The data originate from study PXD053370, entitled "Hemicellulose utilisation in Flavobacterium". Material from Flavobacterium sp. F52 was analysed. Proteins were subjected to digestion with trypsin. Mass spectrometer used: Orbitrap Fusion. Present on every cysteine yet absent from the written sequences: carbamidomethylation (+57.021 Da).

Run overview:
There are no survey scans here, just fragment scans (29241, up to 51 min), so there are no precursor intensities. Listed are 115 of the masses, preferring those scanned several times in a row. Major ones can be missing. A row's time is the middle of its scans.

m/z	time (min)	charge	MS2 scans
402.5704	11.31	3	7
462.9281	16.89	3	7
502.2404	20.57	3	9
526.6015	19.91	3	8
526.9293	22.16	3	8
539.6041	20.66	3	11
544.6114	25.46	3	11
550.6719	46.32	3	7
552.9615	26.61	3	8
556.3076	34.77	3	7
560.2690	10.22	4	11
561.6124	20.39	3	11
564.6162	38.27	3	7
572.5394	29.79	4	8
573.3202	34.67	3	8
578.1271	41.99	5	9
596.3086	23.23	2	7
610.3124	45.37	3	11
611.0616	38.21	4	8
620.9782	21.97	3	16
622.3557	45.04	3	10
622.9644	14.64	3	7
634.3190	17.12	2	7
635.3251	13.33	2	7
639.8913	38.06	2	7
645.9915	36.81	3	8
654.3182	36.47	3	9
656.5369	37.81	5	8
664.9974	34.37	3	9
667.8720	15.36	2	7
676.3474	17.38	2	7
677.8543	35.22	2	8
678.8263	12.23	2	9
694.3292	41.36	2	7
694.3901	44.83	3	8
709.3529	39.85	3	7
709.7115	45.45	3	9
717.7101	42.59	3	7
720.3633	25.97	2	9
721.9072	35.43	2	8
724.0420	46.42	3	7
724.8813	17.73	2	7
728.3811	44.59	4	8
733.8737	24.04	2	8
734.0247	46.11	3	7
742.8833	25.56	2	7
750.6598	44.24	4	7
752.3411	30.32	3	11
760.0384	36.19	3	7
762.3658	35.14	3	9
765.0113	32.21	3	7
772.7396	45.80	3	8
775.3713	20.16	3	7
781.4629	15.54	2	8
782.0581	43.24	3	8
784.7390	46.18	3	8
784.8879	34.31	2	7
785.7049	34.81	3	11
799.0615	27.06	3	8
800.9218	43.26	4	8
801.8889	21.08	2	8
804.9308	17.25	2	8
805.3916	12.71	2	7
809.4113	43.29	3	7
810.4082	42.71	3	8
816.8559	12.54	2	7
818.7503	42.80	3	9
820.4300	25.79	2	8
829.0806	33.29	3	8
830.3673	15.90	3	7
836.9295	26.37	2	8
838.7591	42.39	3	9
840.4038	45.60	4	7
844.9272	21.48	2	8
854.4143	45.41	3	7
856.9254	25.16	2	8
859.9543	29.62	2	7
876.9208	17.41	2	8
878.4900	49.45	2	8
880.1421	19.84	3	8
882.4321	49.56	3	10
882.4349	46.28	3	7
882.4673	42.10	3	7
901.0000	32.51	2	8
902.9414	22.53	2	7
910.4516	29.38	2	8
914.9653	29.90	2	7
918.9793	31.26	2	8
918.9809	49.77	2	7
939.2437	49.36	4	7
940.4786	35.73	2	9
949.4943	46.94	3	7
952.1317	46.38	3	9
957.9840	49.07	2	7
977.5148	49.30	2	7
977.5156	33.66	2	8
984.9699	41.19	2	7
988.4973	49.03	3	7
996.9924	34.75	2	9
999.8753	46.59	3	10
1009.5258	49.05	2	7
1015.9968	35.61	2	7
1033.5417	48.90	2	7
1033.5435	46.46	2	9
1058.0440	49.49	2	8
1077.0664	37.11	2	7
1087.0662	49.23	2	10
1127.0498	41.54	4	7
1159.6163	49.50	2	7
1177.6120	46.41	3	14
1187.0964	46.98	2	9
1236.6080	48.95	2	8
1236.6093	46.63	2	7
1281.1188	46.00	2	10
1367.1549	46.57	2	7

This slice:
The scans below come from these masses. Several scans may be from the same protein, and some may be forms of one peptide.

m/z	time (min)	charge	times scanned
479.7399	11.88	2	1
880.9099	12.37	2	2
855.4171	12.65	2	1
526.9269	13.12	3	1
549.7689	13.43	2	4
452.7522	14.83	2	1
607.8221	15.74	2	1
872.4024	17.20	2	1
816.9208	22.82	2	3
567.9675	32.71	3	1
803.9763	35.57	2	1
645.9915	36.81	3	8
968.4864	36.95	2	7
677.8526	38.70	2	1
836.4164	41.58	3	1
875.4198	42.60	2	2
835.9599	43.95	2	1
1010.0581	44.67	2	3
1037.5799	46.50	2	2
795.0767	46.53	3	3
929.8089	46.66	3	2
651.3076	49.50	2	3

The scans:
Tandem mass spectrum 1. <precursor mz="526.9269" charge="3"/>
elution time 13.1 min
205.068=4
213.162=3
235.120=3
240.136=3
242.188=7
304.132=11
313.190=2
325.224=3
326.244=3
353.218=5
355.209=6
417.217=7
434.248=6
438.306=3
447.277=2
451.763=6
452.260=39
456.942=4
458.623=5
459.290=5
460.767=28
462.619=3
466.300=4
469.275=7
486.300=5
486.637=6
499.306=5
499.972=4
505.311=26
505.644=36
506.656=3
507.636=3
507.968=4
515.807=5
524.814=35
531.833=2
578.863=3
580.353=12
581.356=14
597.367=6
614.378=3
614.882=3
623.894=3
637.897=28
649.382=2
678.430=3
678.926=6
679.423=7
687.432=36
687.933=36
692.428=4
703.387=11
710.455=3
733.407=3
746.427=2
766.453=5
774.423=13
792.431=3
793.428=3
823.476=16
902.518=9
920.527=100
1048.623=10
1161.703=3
Best candidate: THTASNSFSEIKEK
Est. probability: 55%
Peak identities: 733.41: y6
Likely also present: GM[Oxidation]VIIKPGSVKPHAK (3+), giving 304.13: b3 | 355.21: y3 | 417.22: b4 | 452.26: y4 | 580.35: y5 | 679.42: y6 | 766.45: y7 | 823.48: y8 | 920.53: y9 | 1048.62: y10 | 1161.70: y11

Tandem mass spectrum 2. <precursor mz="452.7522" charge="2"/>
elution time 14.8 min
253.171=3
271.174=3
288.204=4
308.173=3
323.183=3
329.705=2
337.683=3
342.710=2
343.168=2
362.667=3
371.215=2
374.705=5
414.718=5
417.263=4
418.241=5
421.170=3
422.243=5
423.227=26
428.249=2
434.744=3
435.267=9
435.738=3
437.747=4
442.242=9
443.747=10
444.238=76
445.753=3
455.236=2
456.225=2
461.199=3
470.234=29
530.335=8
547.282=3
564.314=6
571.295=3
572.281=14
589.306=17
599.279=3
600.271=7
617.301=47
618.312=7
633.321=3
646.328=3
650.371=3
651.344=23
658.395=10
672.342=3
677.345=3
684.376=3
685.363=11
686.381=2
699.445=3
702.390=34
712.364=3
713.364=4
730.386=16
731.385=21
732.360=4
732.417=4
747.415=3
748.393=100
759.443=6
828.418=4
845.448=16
Best candidate: RPSEFLR
Est. probability: 99%
Peak identities: 288.20: y2 | 435.27: y3 | 564.31: y4 | 651.34: y5 | 748.39: y6 | 374.71: y6(2+) | 470.23: b4 | 617.30: b5 | 730.39: b6 | 271.17: y2-NH3 | 418.24: y3-NH3 | 547.28: y4-NH3 | 323.18: b3-H2O | 600.27: b5-NH3 | 712.36: b6-H2O | 713.36: b6-NH3 | 442.24: a4 | 589.31: a5 | 702.39: a6 | 443.75: p-H2O(2+) | 444.24: p-NH3(2+) | 461.20: PSEF internal

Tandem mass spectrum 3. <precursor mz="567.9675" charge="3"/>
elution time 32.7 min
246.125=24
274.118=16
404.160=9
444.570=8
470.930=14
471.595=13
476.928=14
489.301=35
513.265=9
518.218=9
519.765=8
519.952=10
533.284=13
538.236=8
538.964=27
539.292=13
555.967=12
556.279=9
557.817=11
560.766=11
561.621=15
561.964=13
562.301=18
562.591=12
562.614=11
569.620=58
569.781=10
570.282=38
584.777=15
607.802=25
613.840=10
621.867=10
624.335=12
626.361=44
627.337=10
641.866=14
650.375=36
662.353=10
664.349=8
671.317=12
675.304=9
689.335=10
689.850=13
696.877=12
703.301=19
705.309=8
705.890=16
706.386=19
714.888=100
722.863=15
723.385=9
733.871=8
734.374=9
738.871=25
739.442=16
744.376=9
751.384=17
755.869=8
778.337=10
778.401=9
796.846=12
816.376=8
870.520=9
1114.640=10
Best candidate: SWEGKDIFLHIGTAK
Est. probability: 99%
Peak identities: 489.30: y5 | 626.36: y6 | 739.44: y7 | 1114.64: y10 | 557.82: y10(2+) | 621.87: y11(2+) | 650.38: y12(2+) | 714.89: y13(2+) | 476.93: y13(3+) | 274.12: b2 | 703.30: b6 | 816.38: b7 | 778.40: b14(2+) | 641.87: y12-NH3(2+) | 705.89: y13-H2O(2+) | 706.39: y13-NH3(2+) | 733.87: b13-H2O(2+) | 734.37: b13-NH3(2+) | 246.13: a2 | 675.30: a6 | 561.96: p-H2O(3+) | 562.30: p-NH3(3+)

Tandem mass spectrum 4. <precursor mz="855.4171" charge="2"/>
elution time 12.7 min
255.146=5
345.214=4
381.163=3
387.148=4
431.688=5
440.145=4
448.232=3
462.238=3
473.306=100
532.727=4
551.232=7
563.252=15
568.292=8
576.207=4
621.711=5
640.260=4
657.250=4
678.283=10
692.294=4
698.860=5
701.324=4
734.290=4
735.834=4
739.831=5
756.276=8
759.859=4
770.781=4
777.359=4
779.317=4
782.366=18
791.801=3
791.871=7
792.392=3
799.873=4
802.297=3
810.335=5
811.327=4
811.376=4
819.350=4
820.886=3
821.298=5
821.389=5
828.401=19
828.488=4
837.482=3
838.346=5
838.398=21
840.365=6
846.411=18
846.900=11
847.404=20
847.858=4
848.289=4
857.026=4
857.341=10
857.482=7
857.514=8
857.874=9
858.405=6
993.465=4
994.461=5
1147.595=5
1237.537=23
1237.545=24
Best candidate: RYQDDTTIEDPKTK
Est. probability: 99%
Peak identities: 473.31: y4 | 1147.60: y10 | 777.36: y13(2+) | 448.23: b3 | 563.25: b4 | 678.28: b5 | 779.32: b6 | 993.47: b8 | 1237.54: b10 | 782.37: b13(2+) | 431.69: b7-H2O(2+) | 846.41: p-H2O(2+) | 846.90: p-NH3(2+) | 847.40: p-NH3(2+) M+1

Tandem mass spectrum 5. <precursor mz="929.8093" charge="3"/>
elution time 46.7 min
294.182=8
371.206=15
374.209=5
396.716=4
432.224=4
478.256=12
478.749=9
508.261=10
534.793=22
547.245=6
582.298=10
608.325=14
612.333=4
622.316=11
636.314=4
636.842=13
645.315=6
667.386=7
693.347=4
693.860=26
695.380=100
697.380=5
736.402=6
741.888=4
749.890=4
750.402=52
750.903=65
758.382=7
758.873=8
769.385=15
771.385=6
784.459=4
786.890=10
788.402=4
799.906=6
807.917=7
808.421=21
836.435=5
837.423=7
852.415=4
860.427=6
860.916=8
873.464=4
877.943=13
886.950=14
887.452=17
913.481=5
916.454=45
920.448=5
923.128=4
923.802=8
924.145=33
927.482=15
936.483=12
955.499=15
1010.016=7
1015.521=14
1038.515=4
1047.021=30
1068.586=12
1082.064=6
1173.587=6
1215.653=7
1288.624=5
Best candidate: DRVPNIPYLFGNLDGTVFFNDVFK
Est. probability: 99%
Peak identities: 294.18: y2 | 622.32: y5 | 769.39: y6 | 916.45: y7 | 1015.52: y8 | 508.26: y8(2+) | 1173.59: y10 | 1288.62: y11 | 758.38: y13(2+) | 786.89: y14(2+) | 860.43: y15(2+) | 1047.02: y18(2+) | 371.21: b3 | 582.30: b5 | 695.38: b6 | 396.72: b7(2+) | 955.50: b8 | 478.26: b8(2+) | 1068.59: b9 | 534.79: b9(2+) | 1215.65: b10 | 608.33: b10(2+) | 636.84: b11(2+) | 693.86: b12(2+) | 750.40: b13(2+) | 807.92: b14(2+) | 836.44: b15(2+) | 886.95: b16(2+) | 936.48: b17(2+) | 1010.02: b18(2+) | 1038.52: y18-NH3(2+) | 741.89: b13-NH3(2+) | 877.94: b16-H2O(2+) | 927.48: b17-H2O(2+) | 667.39: a6 | 923.80: p-H2O(3+) | 924.15: p-NH3(3+) | 374.21: IPY internal | 432.22: LFGN internal | 750.90: b13(2+) M+1 | 887.45: b16(2+) M+1

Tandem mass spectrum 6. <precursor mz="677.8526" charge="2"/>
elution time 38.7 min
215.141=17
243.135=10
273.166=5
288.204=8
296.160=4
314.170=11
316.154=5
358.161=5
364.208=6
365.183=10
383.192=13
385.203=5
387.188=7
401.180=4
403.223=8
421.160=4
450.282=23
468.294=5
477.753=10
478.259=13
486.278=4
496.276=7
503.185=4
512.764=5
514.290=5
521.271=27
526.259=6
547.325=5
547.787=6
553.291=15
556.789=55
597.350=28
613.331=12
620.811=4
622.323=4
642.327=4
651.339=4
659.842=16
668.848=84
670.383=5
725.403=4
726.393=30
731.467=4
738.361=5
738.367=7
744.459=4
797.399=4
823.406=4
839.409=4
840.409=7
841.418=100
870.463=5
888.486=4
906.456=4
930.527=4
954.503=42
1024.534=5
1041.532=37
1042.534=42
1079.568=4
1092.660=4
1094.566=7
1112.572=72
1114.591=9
Best candidate: EIASLDEFFKR
Est. probability: 99%
Protein: Putative alpha glycosidase (NU08_1000, A0A444W384, Flavobacterium anhuiense)
Peak identities: 450.28: y3 | 597.35: y4 | 726.39: y5 | 841.42: y6 | 954.50: y7 | 477.75: y7(2+) | 1041.53: y8 | 521.27: y8(2+) | 1112.57: y9 | 556.79: y9(2+) | 613.33: y10(2+) | 243.14: b2 | 314.17: b3 | 514.29: b5 | 823.41: y6-H2O | 1094.57: y9-H2O | 547.79: y9-H2O(2+) | 296.16: b3-H2O | 383.19: b4-H2O | 496.28: b5-H2O | 215.14: a2 | 668.85: p-H2O(2+) | 358.16: LDE internal | 387.19: ASLD internal | 478.26: y7(2+) M+1 | 1042.53: y8 M+1

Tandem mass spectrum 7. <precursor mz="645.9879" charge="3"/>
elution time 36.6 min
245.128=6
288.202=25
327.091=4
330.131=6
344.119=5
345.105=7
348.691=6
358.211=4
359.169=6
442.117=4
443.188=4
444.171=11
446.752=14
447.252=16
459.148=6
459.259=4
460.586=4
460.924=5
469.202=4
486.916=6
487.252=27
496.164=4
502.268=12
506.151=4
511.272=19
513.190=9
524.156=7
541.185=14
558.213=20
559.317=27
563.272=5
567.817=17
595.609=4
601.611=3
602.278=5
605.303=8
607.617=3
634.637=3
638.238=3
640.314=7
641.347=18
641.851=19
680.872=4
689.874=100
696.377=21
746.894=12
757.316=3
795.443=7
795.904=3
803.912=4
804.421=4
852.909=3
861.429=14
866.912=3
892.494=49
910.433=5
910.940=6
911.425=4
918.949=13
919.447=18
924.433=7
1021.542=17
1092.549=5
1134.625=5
Best candidate: VDDNNPFLEPVHGVDLR
Est. probability: 99%
Peak identities: 288.20: y2 | 559.32: y5 | 696.38: y6 | 348.69: y6(2+) | 795.44: y7 | 892.49: y8 | 446.75: y8(2+) | 1021.54: y9 | 511.27: y9(2+) | 1134.63: y10 | 567.82: y10(2+) | 641.35: y11(2+) | 689.87: y12(2+) | 746.89: y13(2+) | 803.91: y14(2+) | 861.43: y15(2+) | 918.95: y16(2+) | 330.13: b3 | 444.17: b4 | 558.21: b5 | 502.27: y9-H2O(2+) | 680.87: y12-H2O(2+) | 852.91: y15-NH3(2+) | 910.43: y16-NH3(2+) | 541.19: b5-NH3 | 638.24: b6-NH3 | 640.31: p-NH3(3+) | 245.13: PF internal | 344.12: DNN internal | 345.11: DDN internal | 358.21: PFL internal | 359.17: NPF internal | 459.15: DDNN internal | 487.25: PFLE internal | 605.30: PVHGVD internal | 641.85: y11(2+) M+1 | 804.42: y14(2+) M+1 | 910.94: y16-NH3(2+) M+1 | 919.45: y16(2+) M+1

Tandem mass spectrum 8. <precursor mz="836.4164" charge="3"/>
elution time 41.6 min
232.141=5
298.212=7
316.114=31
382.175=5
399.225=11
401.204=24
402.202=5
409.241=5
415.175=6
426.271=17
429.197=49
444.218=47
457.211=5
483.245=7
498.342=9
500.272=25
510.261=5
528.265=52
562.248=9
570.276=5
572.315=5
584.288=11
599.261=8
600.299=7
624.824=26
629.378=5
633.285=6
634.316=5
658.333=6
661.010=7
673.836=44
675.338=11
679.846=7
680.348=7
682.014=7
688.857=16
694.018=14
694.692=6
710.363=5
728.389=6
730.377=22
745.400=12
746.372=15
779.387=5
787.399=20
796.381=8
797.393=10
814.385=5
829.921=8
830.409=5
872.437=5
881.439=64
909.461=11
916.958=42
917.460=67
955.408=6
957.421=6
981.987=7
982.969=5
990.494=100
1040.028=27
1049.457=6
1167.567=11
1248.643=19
Best candidate: unassigned

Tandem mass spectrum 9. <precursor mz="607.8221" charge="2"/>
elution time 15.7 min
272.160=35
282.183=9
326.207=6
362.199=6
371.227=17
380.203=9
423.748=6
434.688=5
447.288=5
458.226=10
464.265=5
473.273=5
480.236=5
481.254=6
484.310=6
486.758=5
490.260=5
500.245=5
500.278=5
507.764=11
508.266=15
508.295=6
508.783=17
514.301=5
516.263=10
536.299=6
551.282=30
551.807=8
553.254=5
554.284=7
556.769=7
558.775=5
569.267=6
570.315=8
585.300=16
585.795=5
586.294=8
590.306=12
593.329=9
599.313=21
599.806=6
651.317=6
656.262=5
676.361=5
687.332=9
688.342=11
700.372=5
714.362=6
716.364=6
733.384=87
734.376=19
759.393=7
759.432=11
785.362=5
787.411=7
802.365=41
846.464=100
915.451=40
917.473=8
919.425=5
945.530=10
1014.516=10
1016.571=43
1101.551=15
Best candidate: ISVLDTSHNTK
Est. probability: 99%
Peak identities: 362.20: y3 | 586.29: y5 | 687.33: y6 | 802.37: y7 | 915.45: y8 | 458.23: y8(2+) | 1014.52: y9 | 507.76: y9(2+) | 1101.55: y10 | 551.28: y10(2+) | 481.25: y4-H2O | 569.27: y5-NH3 | 282.18: b3-H2O | 599.31: p-NH3(2+)

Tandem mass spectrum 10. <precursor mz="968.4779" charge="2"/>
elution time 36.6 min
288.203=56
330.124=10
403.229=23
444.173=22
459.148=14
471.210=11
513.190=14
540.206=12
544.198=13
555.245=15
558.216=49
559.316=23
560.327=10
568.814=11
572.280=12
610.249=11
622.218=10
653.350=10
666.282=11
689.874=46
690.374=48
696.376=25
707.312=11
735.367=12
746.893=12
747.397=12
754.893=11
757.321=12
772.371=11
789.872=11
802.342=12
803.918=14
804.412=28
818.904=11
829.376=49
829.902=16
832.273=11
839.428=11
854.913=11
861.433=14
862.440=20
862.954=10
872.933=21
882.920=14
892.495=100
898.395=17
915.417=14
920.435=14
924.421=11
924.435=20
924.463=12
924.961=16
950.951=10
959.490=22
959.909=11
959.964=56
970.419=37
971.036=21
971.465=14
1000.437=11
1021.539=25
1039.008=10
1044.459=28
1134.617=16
The same neutral mass as scan 7, at another charge and at about the same time. Shared peaks include that scan's y6, y8, y9, y10, y12(2+), y13(2+), y14(2+) and y15(2+).
Best candidate: VDDNNPFLEPVHGVDLR
Est. probability: 99%
Peak identities: 288.20: y2 | 403.23: y3 | 559.32: y5 | 696.38: y6 | 892.50: y8 | 1021.54: y9 | 1134.62: y10 | 689.87: y12(2+) | 746.89: y13(2+) | 803.92: y14(2+) | 861.43: y15(2+) | 330.12: b3 | 444.17: b4 | 558.22: b5 | 802.34: b7 | 915.42: b8 | 1044.46: b9 | 540.21: b5-H2O | 898.40: b8-NH3 | 959.49: p-H2O(2+) | 959.96: p-NH3(2+) | 459.15: DDNN internal | 690.37: y12(2+) M+1 | 747.40: y13(2+) M+1

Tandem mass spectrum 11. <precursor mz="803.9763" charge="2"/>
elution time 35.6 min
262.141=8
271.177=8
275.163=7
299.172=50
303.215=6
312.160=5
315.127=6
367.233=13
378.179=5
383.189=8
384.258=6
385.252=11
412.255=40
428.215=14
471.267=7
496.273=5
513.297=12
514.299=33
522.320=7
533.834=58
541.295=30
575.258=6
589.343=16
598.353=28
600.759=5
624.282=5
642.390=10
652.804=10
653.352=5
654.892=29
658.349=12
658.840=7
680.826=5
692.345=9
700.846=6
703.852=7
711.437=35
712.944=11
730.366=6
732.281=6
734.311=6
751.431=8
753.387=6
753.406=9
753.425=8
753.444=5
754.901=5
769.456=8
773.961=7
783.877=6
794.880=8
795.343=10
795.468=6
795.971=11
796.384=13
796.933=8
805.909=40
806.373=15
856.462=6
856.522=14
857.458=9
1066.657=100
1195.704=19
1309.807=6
Best candidate: ANIIEPITLKPLER
Est. probability: 99%
Protein: Deoxyuridine 5'-triphosphate nucleotidohydrolase (dut, A0A1G5BW74, Flavobacterium anhuiense)
Peak identities: 514.30: y4 | 642.39: y5 | 856.52: y7 | 1066.66: y9 | 533.83: y9(2+) | 1195.70: y10 | 598.35: y10(2+) | 654.89: y11(2+) | 711.44: y12(2+) | 299.17: b3 | 412.26: b4 | 541.30: b5 | 751.43: b7 | 589.34: y10-H2O(2+) | 271.18: a3 | 384.26: a4 | 513.30: a5 | 795.47: p-NH3(2+) | 795.97: p-NH3(2+) M+1

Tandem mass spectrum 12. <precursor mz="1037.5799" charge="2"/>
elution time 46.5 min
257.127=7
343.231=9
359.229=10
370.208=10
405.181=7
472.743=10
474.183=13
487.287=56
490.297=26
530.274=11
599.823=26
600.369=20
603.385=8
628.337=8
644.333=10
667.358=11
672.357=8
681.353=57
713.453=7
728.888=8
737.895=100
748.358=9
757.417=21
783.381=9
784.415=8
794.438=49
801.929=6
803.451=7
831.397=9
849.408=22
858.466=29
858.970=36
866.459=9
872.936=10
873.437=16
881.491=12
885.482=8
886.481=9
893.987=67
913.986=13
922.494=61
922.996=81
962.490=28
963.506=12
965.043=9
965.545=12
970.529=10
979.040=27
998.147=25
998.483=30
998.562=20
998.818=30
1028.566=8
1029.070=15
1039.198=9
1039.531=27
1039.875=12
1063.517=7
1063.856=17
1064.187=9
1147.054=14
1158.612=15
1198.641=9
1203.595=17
Best candidate: KGAATNTIQIAEYLIQAGLV
Est. probability: 99%
Peak identities: 359.23: y4 | 487.29: y5 | 600.37: y6 | 713.45: y7 | 644.33: b7 | 757.42: b8 | 885.48: b9 | 998.56: b10 | 1198.64: b12 | 599.82: b12(2+) | 681.35: b13(2+) | 737.90: b14(2+) | 794.44: b15(2+) | 858.47: b16(2+) | 893.99: b17(2+) | 922.49: b18(2+) | 979.04: b19(2+) | 728.89: b14-H2O(2+) | 913.99: b18-NH3(2+) | 970.53: b19-NH3(2+) | 1028.57: p-H2O(2+) | 1029.07: p-NH3(2+) | 370.21: IQAG internal | 858.97: b16(2+) M+1 | 886.48: b9 M+1 | 923.00: b18(2+) M+1
Likely also present: YVGGVSANTLPVPMMNIINGGSHSDAPIAFQEFMIFPVK (4+), giving 343.23: y3 | 490.30: y4 | 603.39: y5 | 748.36: b8 | 849.41: b9 | 881.49: y7 | 962.49: b10 | 1158.61: b12

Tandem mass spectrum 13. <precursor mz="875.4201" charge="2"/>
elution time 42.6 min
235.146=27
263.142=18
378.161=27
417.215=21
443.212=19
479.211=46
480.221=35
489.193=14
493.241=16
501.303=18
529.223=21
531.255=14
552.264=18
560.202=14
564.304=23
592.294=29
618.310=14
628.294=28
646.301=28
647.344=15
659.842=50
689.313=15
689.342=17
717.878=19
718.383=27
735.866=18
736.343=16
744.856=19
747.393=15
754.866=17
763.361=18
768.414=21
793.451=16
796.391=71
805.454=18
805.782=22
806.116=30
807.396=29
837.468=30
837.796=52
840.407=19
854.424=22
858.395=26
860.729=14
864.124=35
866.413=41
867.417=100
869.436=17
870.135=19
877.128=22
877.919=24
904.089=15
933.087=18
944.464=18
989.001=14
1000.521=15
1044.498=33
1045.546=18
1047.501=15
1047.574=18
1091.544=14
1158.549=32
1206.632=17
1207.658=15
Best candidate: YVDTLNTFPFFEEK
Est. probability: 99%
Protein: Plasmid stabilization system (NU08_0610, A0A444W261, Flavobacterium anhuiense)
Peak identities: 552.26: y4 | 796.39: y6 | 1044.50: y8 | 1158.55: y9 | 263.14: b2 | 378.16: b3 | 479.21: b4 | 592.29: b5 | 807.40: b7 | 689.31: b6-NH3 | 235.15: a2 | 564.30: a5 | 866.41: p-H2O(2+) | 493.24: TFPF internal

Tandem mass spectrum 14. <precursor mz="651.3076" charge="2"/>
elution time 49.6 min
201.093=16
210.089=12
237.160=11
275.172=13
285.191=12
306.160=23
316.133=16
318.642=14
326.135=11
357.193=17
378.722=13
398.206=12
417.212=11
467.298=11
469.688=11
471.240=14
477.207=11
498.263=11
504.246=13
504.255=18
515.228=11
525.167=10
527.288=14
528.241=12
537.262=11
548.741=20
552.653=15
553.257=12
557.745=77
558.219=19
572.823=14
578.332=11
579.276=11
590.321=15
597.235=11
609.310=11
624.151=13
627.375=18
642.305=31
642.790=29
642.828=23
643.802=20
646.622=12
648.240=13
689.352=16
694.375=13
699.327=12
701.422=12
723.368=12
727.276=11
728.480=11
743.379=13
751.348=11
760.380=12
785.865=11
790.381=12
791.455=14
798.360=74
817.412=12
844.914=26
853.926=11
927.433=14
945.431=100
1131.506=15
Best candidate: GIWFGTSYDAGK
Est. probability: 90%
Peak identities: 275.17: y3 | 553.26: y5 | 798.36: y8 | 945.43: y9 | 1131.51: y10 | 357.19: b3 | 504.26: b4 | 927.43: y9-H2O | 557.75: y10-NH3(2+) | 642.31: p-H2O(2+) | 642.79: p-NH3(2+)

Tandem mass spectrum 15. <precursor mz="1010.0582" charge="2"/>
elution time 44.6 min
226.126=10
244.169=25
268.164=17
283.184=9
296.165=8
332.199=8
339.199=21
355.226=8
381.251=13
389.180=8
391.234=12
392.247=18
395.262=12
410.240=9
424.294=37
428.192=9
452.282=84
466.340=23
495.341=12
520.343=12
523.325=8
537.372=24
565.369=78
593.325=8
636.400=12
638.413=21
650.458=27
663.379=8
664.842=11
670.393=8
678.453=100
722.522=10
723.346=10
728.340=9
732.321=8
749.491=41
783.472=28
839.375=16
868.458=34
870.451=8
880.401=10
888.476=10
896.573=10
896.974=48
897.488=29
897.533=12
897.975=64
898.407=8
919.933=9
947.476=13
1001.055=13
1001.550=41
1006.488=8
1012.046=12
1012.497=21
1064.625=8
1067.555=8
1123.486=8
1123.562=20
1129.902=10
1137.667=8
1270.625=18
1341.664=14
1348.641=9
Best candidate: IIGPLAIAFGTTSSEAVFPK
Est. probability: 90%
Peak identities: 244.17: y2 | 391.23: y3 | 1123.56: y11 | 1270.63: y12 | 1341.66: y13 | 868.46: y17(2+) | 896.97: y18(2+) | 381.25: b4 | 565.37: b6 | 678.45: b7 | 749.49: b8 | 947.48: y9-H2O | 1137.67: b12-H2O | 537.37: a6 | 650.46: a7 | 1001.06: p-H2O(2+) | 1001.55: p-NH3(2+) | 268.16: IGP internal | 332.20: IAF internal | 395.26: PLAI internal

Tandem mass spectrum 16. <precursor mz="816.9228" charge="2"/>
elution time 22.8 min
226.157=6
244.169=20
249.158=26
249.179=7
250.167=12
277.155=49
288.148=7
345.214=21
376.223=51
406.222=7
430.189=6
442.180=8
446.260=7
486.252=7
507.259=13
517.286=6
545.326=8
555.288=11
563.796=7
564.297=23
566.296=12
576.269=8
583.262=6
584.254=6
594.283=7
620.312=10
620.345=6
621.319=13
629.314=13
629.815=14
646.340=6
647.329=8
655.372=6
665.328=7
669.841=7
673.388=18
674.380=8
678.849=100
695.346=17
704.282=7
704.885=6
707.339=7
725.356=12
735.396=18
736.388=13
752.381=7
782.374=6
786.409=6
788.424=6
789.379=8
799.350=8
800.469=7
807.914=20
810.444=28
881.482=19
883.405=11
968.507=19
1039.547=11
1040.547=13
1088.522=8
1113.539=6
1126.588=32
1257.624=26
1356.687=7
Best candidate: YIVMSASAHQSLTPK
Est. probability: 99%
Protein: Amidinotransferase (SAMN02927916_3602, A0ABY0M042, Flavobacterium anhuiense)
Peak identities: 244.17: y2 | 345.21: y3 | 545.33: y5 | 673.39: y6 | 810.44: y7 | 881.48: y8 | 968.51: y9 | 1039.55: y10 | 1126.59: y11 | 563.80: y11(2+) | 1257.62: y12 | 629.31: y12(2+) | 1356.69: y13 | 678.85: y13(2+) | 735.40: y14(2+) | 277.16: b2 | 376.22: b3 | 507.26: b4 | 665.33: b6 | 1088.52: b10 | 695.35: b13(2+) | 226.16: y2-H2O | 655.37: y6-H2O | 555.29: y11-NH3(2+) | 620.31: y12-H2O(2+) | 669.84: y13-H2O(2+) | 647.33: b6-H2O | 249.16: a2 | 807.91: p-H2O(2+) | 629.82: y12(2+) M+1 | 1040.55: y10 M+1

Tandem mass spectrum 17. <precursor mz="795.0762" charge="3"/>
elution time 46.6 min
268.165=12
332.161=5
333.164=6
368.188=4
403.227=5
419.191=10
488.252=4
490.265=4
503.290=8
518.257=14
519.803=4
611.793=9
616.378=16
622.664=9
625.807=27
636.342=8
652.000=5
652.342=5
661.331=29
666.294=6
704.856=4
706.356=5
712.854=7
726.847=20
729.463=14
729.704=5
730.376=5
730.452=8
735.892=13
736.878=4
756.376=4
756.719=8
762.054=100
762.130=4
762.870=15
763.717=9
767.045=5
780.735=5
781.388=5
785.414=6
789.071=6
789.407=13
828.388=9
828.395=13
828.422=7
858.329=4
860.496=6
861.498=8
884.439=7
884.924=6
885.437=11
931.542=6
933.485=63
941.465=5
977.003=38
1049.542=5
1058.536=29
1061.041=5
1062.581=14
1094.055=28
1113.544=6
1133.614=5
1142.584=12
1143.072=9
Best candidate: VPAYSPQAVAEHAMAMILTLNR
Est. probability: 99%
Protein: D-isomer specific 2-hydroxyacid dehydrogenase (NU08_1224, A0A444W0Z3, Flavobacterium anhuiense)
Peak identities: 503.29: y4 | 616.38: y5 | 729.46: y6 | 860.50: y7 | 931.54: y8 | 1062.58: y9 | 1133.61: y10 | 735.89: y13(2+) | 785.41: y14(2+) | 933.49: y17(2+) | 977.00: y18(2+) | 1058.54: y19(2+) | 1094.06: y20(2+) | 729.70: y20(3+) | 1142.58: y21(2+) | 762.05: y21(3+) | 268.17: b3 | 518.26: b5 | 1113.54: b11 | 625.81: b12(2+) | 661.33: b13(2+) | 726.85: b14(2+) | 884.44: b17(2+) | 1049.54: y19-H2O(2+) | 490.27: a5 | 789.07: p-H2O(3+) | 789.41: p-NH3(3+) | 332.16: PAY internal | 419.19: PAYS internal

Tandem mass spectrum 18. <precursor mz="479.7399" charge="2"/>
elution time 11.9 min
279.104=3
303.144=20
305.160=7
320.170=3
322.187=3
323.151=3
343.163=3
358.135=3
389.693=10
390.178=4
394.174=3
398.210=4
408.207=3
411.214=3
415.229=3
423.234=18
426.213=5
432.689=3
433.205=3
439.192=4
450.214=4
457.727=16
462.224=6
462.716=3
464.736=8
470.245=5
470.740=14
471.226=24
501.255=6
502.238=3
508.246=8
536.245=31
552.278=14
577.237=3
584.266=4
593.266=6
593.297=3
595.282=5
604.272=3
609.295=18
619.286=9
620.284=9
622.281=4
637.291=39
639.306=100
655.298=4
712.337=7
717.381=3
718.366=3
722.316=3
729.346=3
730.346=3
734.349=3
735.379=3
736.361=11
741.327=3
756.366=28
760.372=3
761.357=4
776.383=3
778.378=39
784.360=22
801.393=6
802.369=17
Best candidate: YRSETFR
Est. probability: 99%
Peak identities: 322.19: y2 | 423.23: y3 | 552.28: y4 | 639.31: y5 | 398.21: y6(2+) | 320.17: b2 | 536.25: b4 | 637.29: b5 | 784.36: b6 | 305.16: y2-NH3 | 622.28: y5-NH3 | 778.38: y6-NH3 | 389.69: y6-NH3(2+) | 303.14: b2-NH3 | 390.18: b3-NH3 | 619.29: b5-H2O | 609.30: a5 | 756.37: a6 | 470.74: p-H2O(2+) | 471.23: p-NH3(2+)

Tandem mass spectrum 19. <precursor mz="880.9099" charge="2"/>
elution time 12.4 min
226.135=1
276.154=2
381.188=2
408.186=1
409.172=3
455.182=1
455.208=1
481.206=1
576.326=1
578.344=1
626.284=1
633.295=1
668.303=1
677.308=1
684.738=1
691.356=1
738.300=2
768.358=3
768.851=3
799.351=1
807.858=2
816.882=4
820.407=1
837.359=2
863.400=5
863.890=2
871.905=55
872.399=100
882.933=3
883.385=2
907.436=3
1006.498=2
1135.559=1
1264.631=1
Best candidate: QPAEAEEVSEDKTAEK
Est. probability: 99%
Peak identities: 276.15: y2 | 576.33: y5 | 691.36: y6 | 820.41: y7 | 907.44: y8 | 1006.50: y9 | 1135.56: y10 | 768.36: y14(2+) | 816.88: y15(2+) | 626.28: b6 | 807.86: b15(2+) | 408.19: b4-H2O | 409.17: b4-NH3 | 738.30: b7-NH3 | 837.36: b8-NH3 | 799.35: b15-NH3(2+) | 871.91: p-H2O(2+) | 872.40: p-NH3(2+)

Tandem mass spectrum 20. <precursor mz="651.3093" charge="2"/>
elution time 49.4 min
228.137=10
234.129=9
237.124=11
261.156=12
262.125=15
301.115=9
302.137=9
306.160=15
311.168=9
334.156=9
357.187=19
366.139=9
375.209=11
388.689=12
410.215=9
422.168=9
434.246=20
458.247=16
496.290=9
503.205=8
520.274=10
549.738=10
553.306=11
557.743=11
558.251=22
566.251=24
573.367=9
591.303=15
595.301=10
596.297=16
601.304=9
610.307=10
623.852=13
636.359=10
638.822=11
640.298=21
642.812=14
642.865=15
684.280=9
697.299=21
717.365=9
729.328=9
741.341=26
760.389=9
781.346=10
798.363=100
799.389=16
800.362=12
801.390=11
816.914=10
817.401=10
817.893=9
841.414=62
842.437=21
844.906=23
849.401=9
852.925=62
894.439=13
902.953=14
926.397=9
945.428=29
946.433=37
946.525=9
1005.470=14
The same precursor as scan 14 and at about the same time. Recurring here: scan 14's b3, y8 and y9.
Best candidate: GIWFGTSYDAGK
Est. probability: 90%
Peak identities: 640.30: y6 | 741.34: y7 | 798.36: y8 | 945.43: y9 | 566.25: y10(2+) | 357.19: b3 | 781.35: y8-NH3 | 557.74: y10-NH3(2+)

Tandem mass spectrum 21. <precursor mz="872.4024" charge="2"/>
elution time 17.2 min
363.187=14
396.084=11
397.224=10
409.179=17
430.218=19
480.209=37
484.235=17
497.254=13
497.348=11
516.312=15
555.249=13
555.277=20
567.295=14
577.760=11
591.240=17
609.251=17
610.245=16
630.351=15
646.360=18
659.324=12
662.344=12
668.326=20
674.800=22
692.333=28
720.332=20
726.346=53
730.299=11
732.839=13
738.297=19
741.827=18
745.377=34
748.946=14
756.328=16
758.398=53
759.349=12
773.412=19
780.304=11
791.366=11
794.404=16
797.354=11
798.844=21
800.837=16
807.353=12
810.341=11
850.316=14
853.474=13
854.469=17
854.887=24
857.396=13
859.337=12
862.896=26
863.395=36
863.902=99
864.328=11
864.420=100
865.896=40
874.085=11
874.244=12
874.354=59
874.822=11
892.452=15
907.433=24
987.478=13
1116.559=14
Best candidate: [Gln->pyro-Glu]-QPAEAEEVSEDKTAEK
Est. probability: 65%
Other contenders: YEFTSSHSIHASYSK (5%)
More than one sequence is compatible with the scan.
Peak identities (first sequence): 907.43: y8 | 668.33: y12(2+) | 732.84: y13(2+) | 409.18: b4 | 480.21: b5 | 609.25: b6 | 738.30: b7 | 659.32: y12-H2O(2+) | 759.35: y14-H2O(2+) | 591.24: b6-H2O | 863.40: p-H2O(2+) | 863.90: p-NH3(2+)

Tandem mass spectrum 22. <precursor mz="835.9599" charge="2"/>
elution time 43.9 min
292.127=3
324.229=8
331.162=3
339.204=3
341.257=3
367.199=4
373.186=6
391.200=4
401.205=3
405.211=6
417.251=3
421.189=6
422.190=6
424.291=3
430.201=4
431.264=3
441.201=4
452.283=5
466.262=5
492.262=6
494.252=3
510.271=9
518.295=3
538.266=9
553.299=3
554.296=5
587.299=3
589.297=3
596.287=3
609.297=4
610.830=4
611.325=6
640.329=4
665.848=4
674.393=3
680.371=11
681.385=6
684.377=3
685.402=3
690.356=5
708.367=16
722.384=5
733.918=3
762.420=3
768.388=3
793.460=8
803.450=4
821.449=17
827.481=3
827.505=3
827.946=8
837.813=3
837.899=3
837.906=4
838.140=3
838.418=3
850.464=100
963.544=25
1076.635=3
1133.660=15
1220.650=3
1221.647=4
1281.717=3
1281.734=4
Best candidate: FGVSFGLIPLSSVGYK
Est. probability: 99%
Peak identities: 367.20: y3 | 466.26: y4 | 553.30: y5 | 640.33: y6 | 850.46: y8 | 963.54: y9 | 1076.64: y10 | 1133.66: y11 | 684.38: y13(2+) | 733.92: y14(2+) | 762.42: y15(2+) | 391.20: b4 | 538.27: b5 | 708.37: b7 | 821.45: b8 | 373.19: b4-H2O | 690.36: b7-H2O | 803.45: b8-H2O | 510.27: a5 | 680.37: a7 | 793.46: a8 | 292.13: SFG internal | 324.23: LIP internal | 331.16: SSVG internal | 405.21: SFGL internal | 431.26: FGLI internal

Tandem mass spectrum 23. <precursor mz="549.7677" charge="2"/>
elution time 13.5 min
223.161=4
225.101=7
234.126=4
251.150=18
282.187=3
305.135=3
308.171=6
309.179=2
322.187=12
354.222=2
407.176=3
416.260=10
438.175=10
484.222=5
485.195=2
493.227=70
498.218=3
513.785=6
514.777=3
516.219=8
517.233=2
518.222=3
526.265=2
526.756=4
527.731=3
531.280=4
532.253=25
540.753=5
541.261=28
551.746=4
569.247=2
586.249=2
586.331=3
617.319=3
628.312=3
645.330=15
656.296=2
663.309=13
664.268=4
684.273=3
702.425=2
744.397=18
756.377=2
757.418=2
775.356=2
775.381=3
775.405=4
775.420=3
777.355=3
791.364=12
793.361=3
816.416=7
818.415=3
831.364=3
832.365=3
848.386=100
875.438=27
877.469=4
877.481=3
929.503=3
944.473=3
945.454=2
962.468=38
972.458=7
Best candidate: LHGQDPEFR
Est. probability: 99%
Peak identities: 322.19: y2 | 663.31: y5 | 791.36: y6 | 848.39: y7 | 493.23: y8(2+) | 251.15: b2 | 308.17: b3 | 777.36: b7 | 831.36: y7-NH3 | 484.22: y8-H2O(2+) | 541.26: p-NH3(2+) | 438.18: HGQD internal | 832.37: y7-NH3 M+1

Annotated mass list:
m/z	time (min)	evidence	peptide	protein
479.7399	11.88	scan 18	YRSETFR	-
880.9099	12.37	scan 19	QPAEAEEVSEDKTAEK	-
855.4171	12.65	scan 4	RYQDDTTIEDPKTK	-
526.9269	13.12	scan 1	THTASNSFSEIKEK (uncertain)	-
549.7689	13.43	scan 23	LHGQDPEFR	-
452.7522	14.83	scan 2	RPSEFLR	-
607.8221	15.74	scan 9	ISVLDTSHNTK	-
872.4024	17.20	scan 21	[Gln->pyro-Glu]-QPAEAEEVSEDKTAEK (uncertain)	-
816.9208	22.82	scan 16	YIVMSASAHQSLTPK	Amidinotransferase (A0ABY0M042)
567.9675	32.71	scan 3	SWEGKDIFLHIGTAK	-
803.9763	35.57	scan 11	ANIIEPITLKPLER	dut
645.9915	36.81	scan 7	VDDNNPFLEPVHGVDLR	-
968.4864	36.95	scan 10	VDDNNPFLEPVHGVDLR	-
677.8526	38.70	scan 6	EIASLDEFFKR	Putative alpha glycosidase (A0A444W384)
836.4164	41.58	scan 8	unknown	-
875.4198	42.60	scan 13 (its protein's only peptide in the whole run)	YVDTLNTFPFFEEK	Plasmid stabilization system (A0A444W261) (rests on one peptide)
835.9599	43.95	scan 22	FGVSFGLIPLSSVGYK	-
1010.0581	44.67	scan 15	IIGPLAIAFGTTSSEAVFPK	-
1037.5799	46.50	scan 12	KGAATNTIQIAEYLIQAGLV	-
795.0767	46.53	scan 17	VPAYSPQAVAEHAMAMILTLNR	D-isomer specific 2-hydroxyacid dehydrogenase (A0A444W0Z3)
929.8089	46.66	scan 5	DRVPNIPYLFGNLDGTVFFNDVFK	-
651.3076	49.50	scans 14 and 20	GIWFGTSYDAGK	-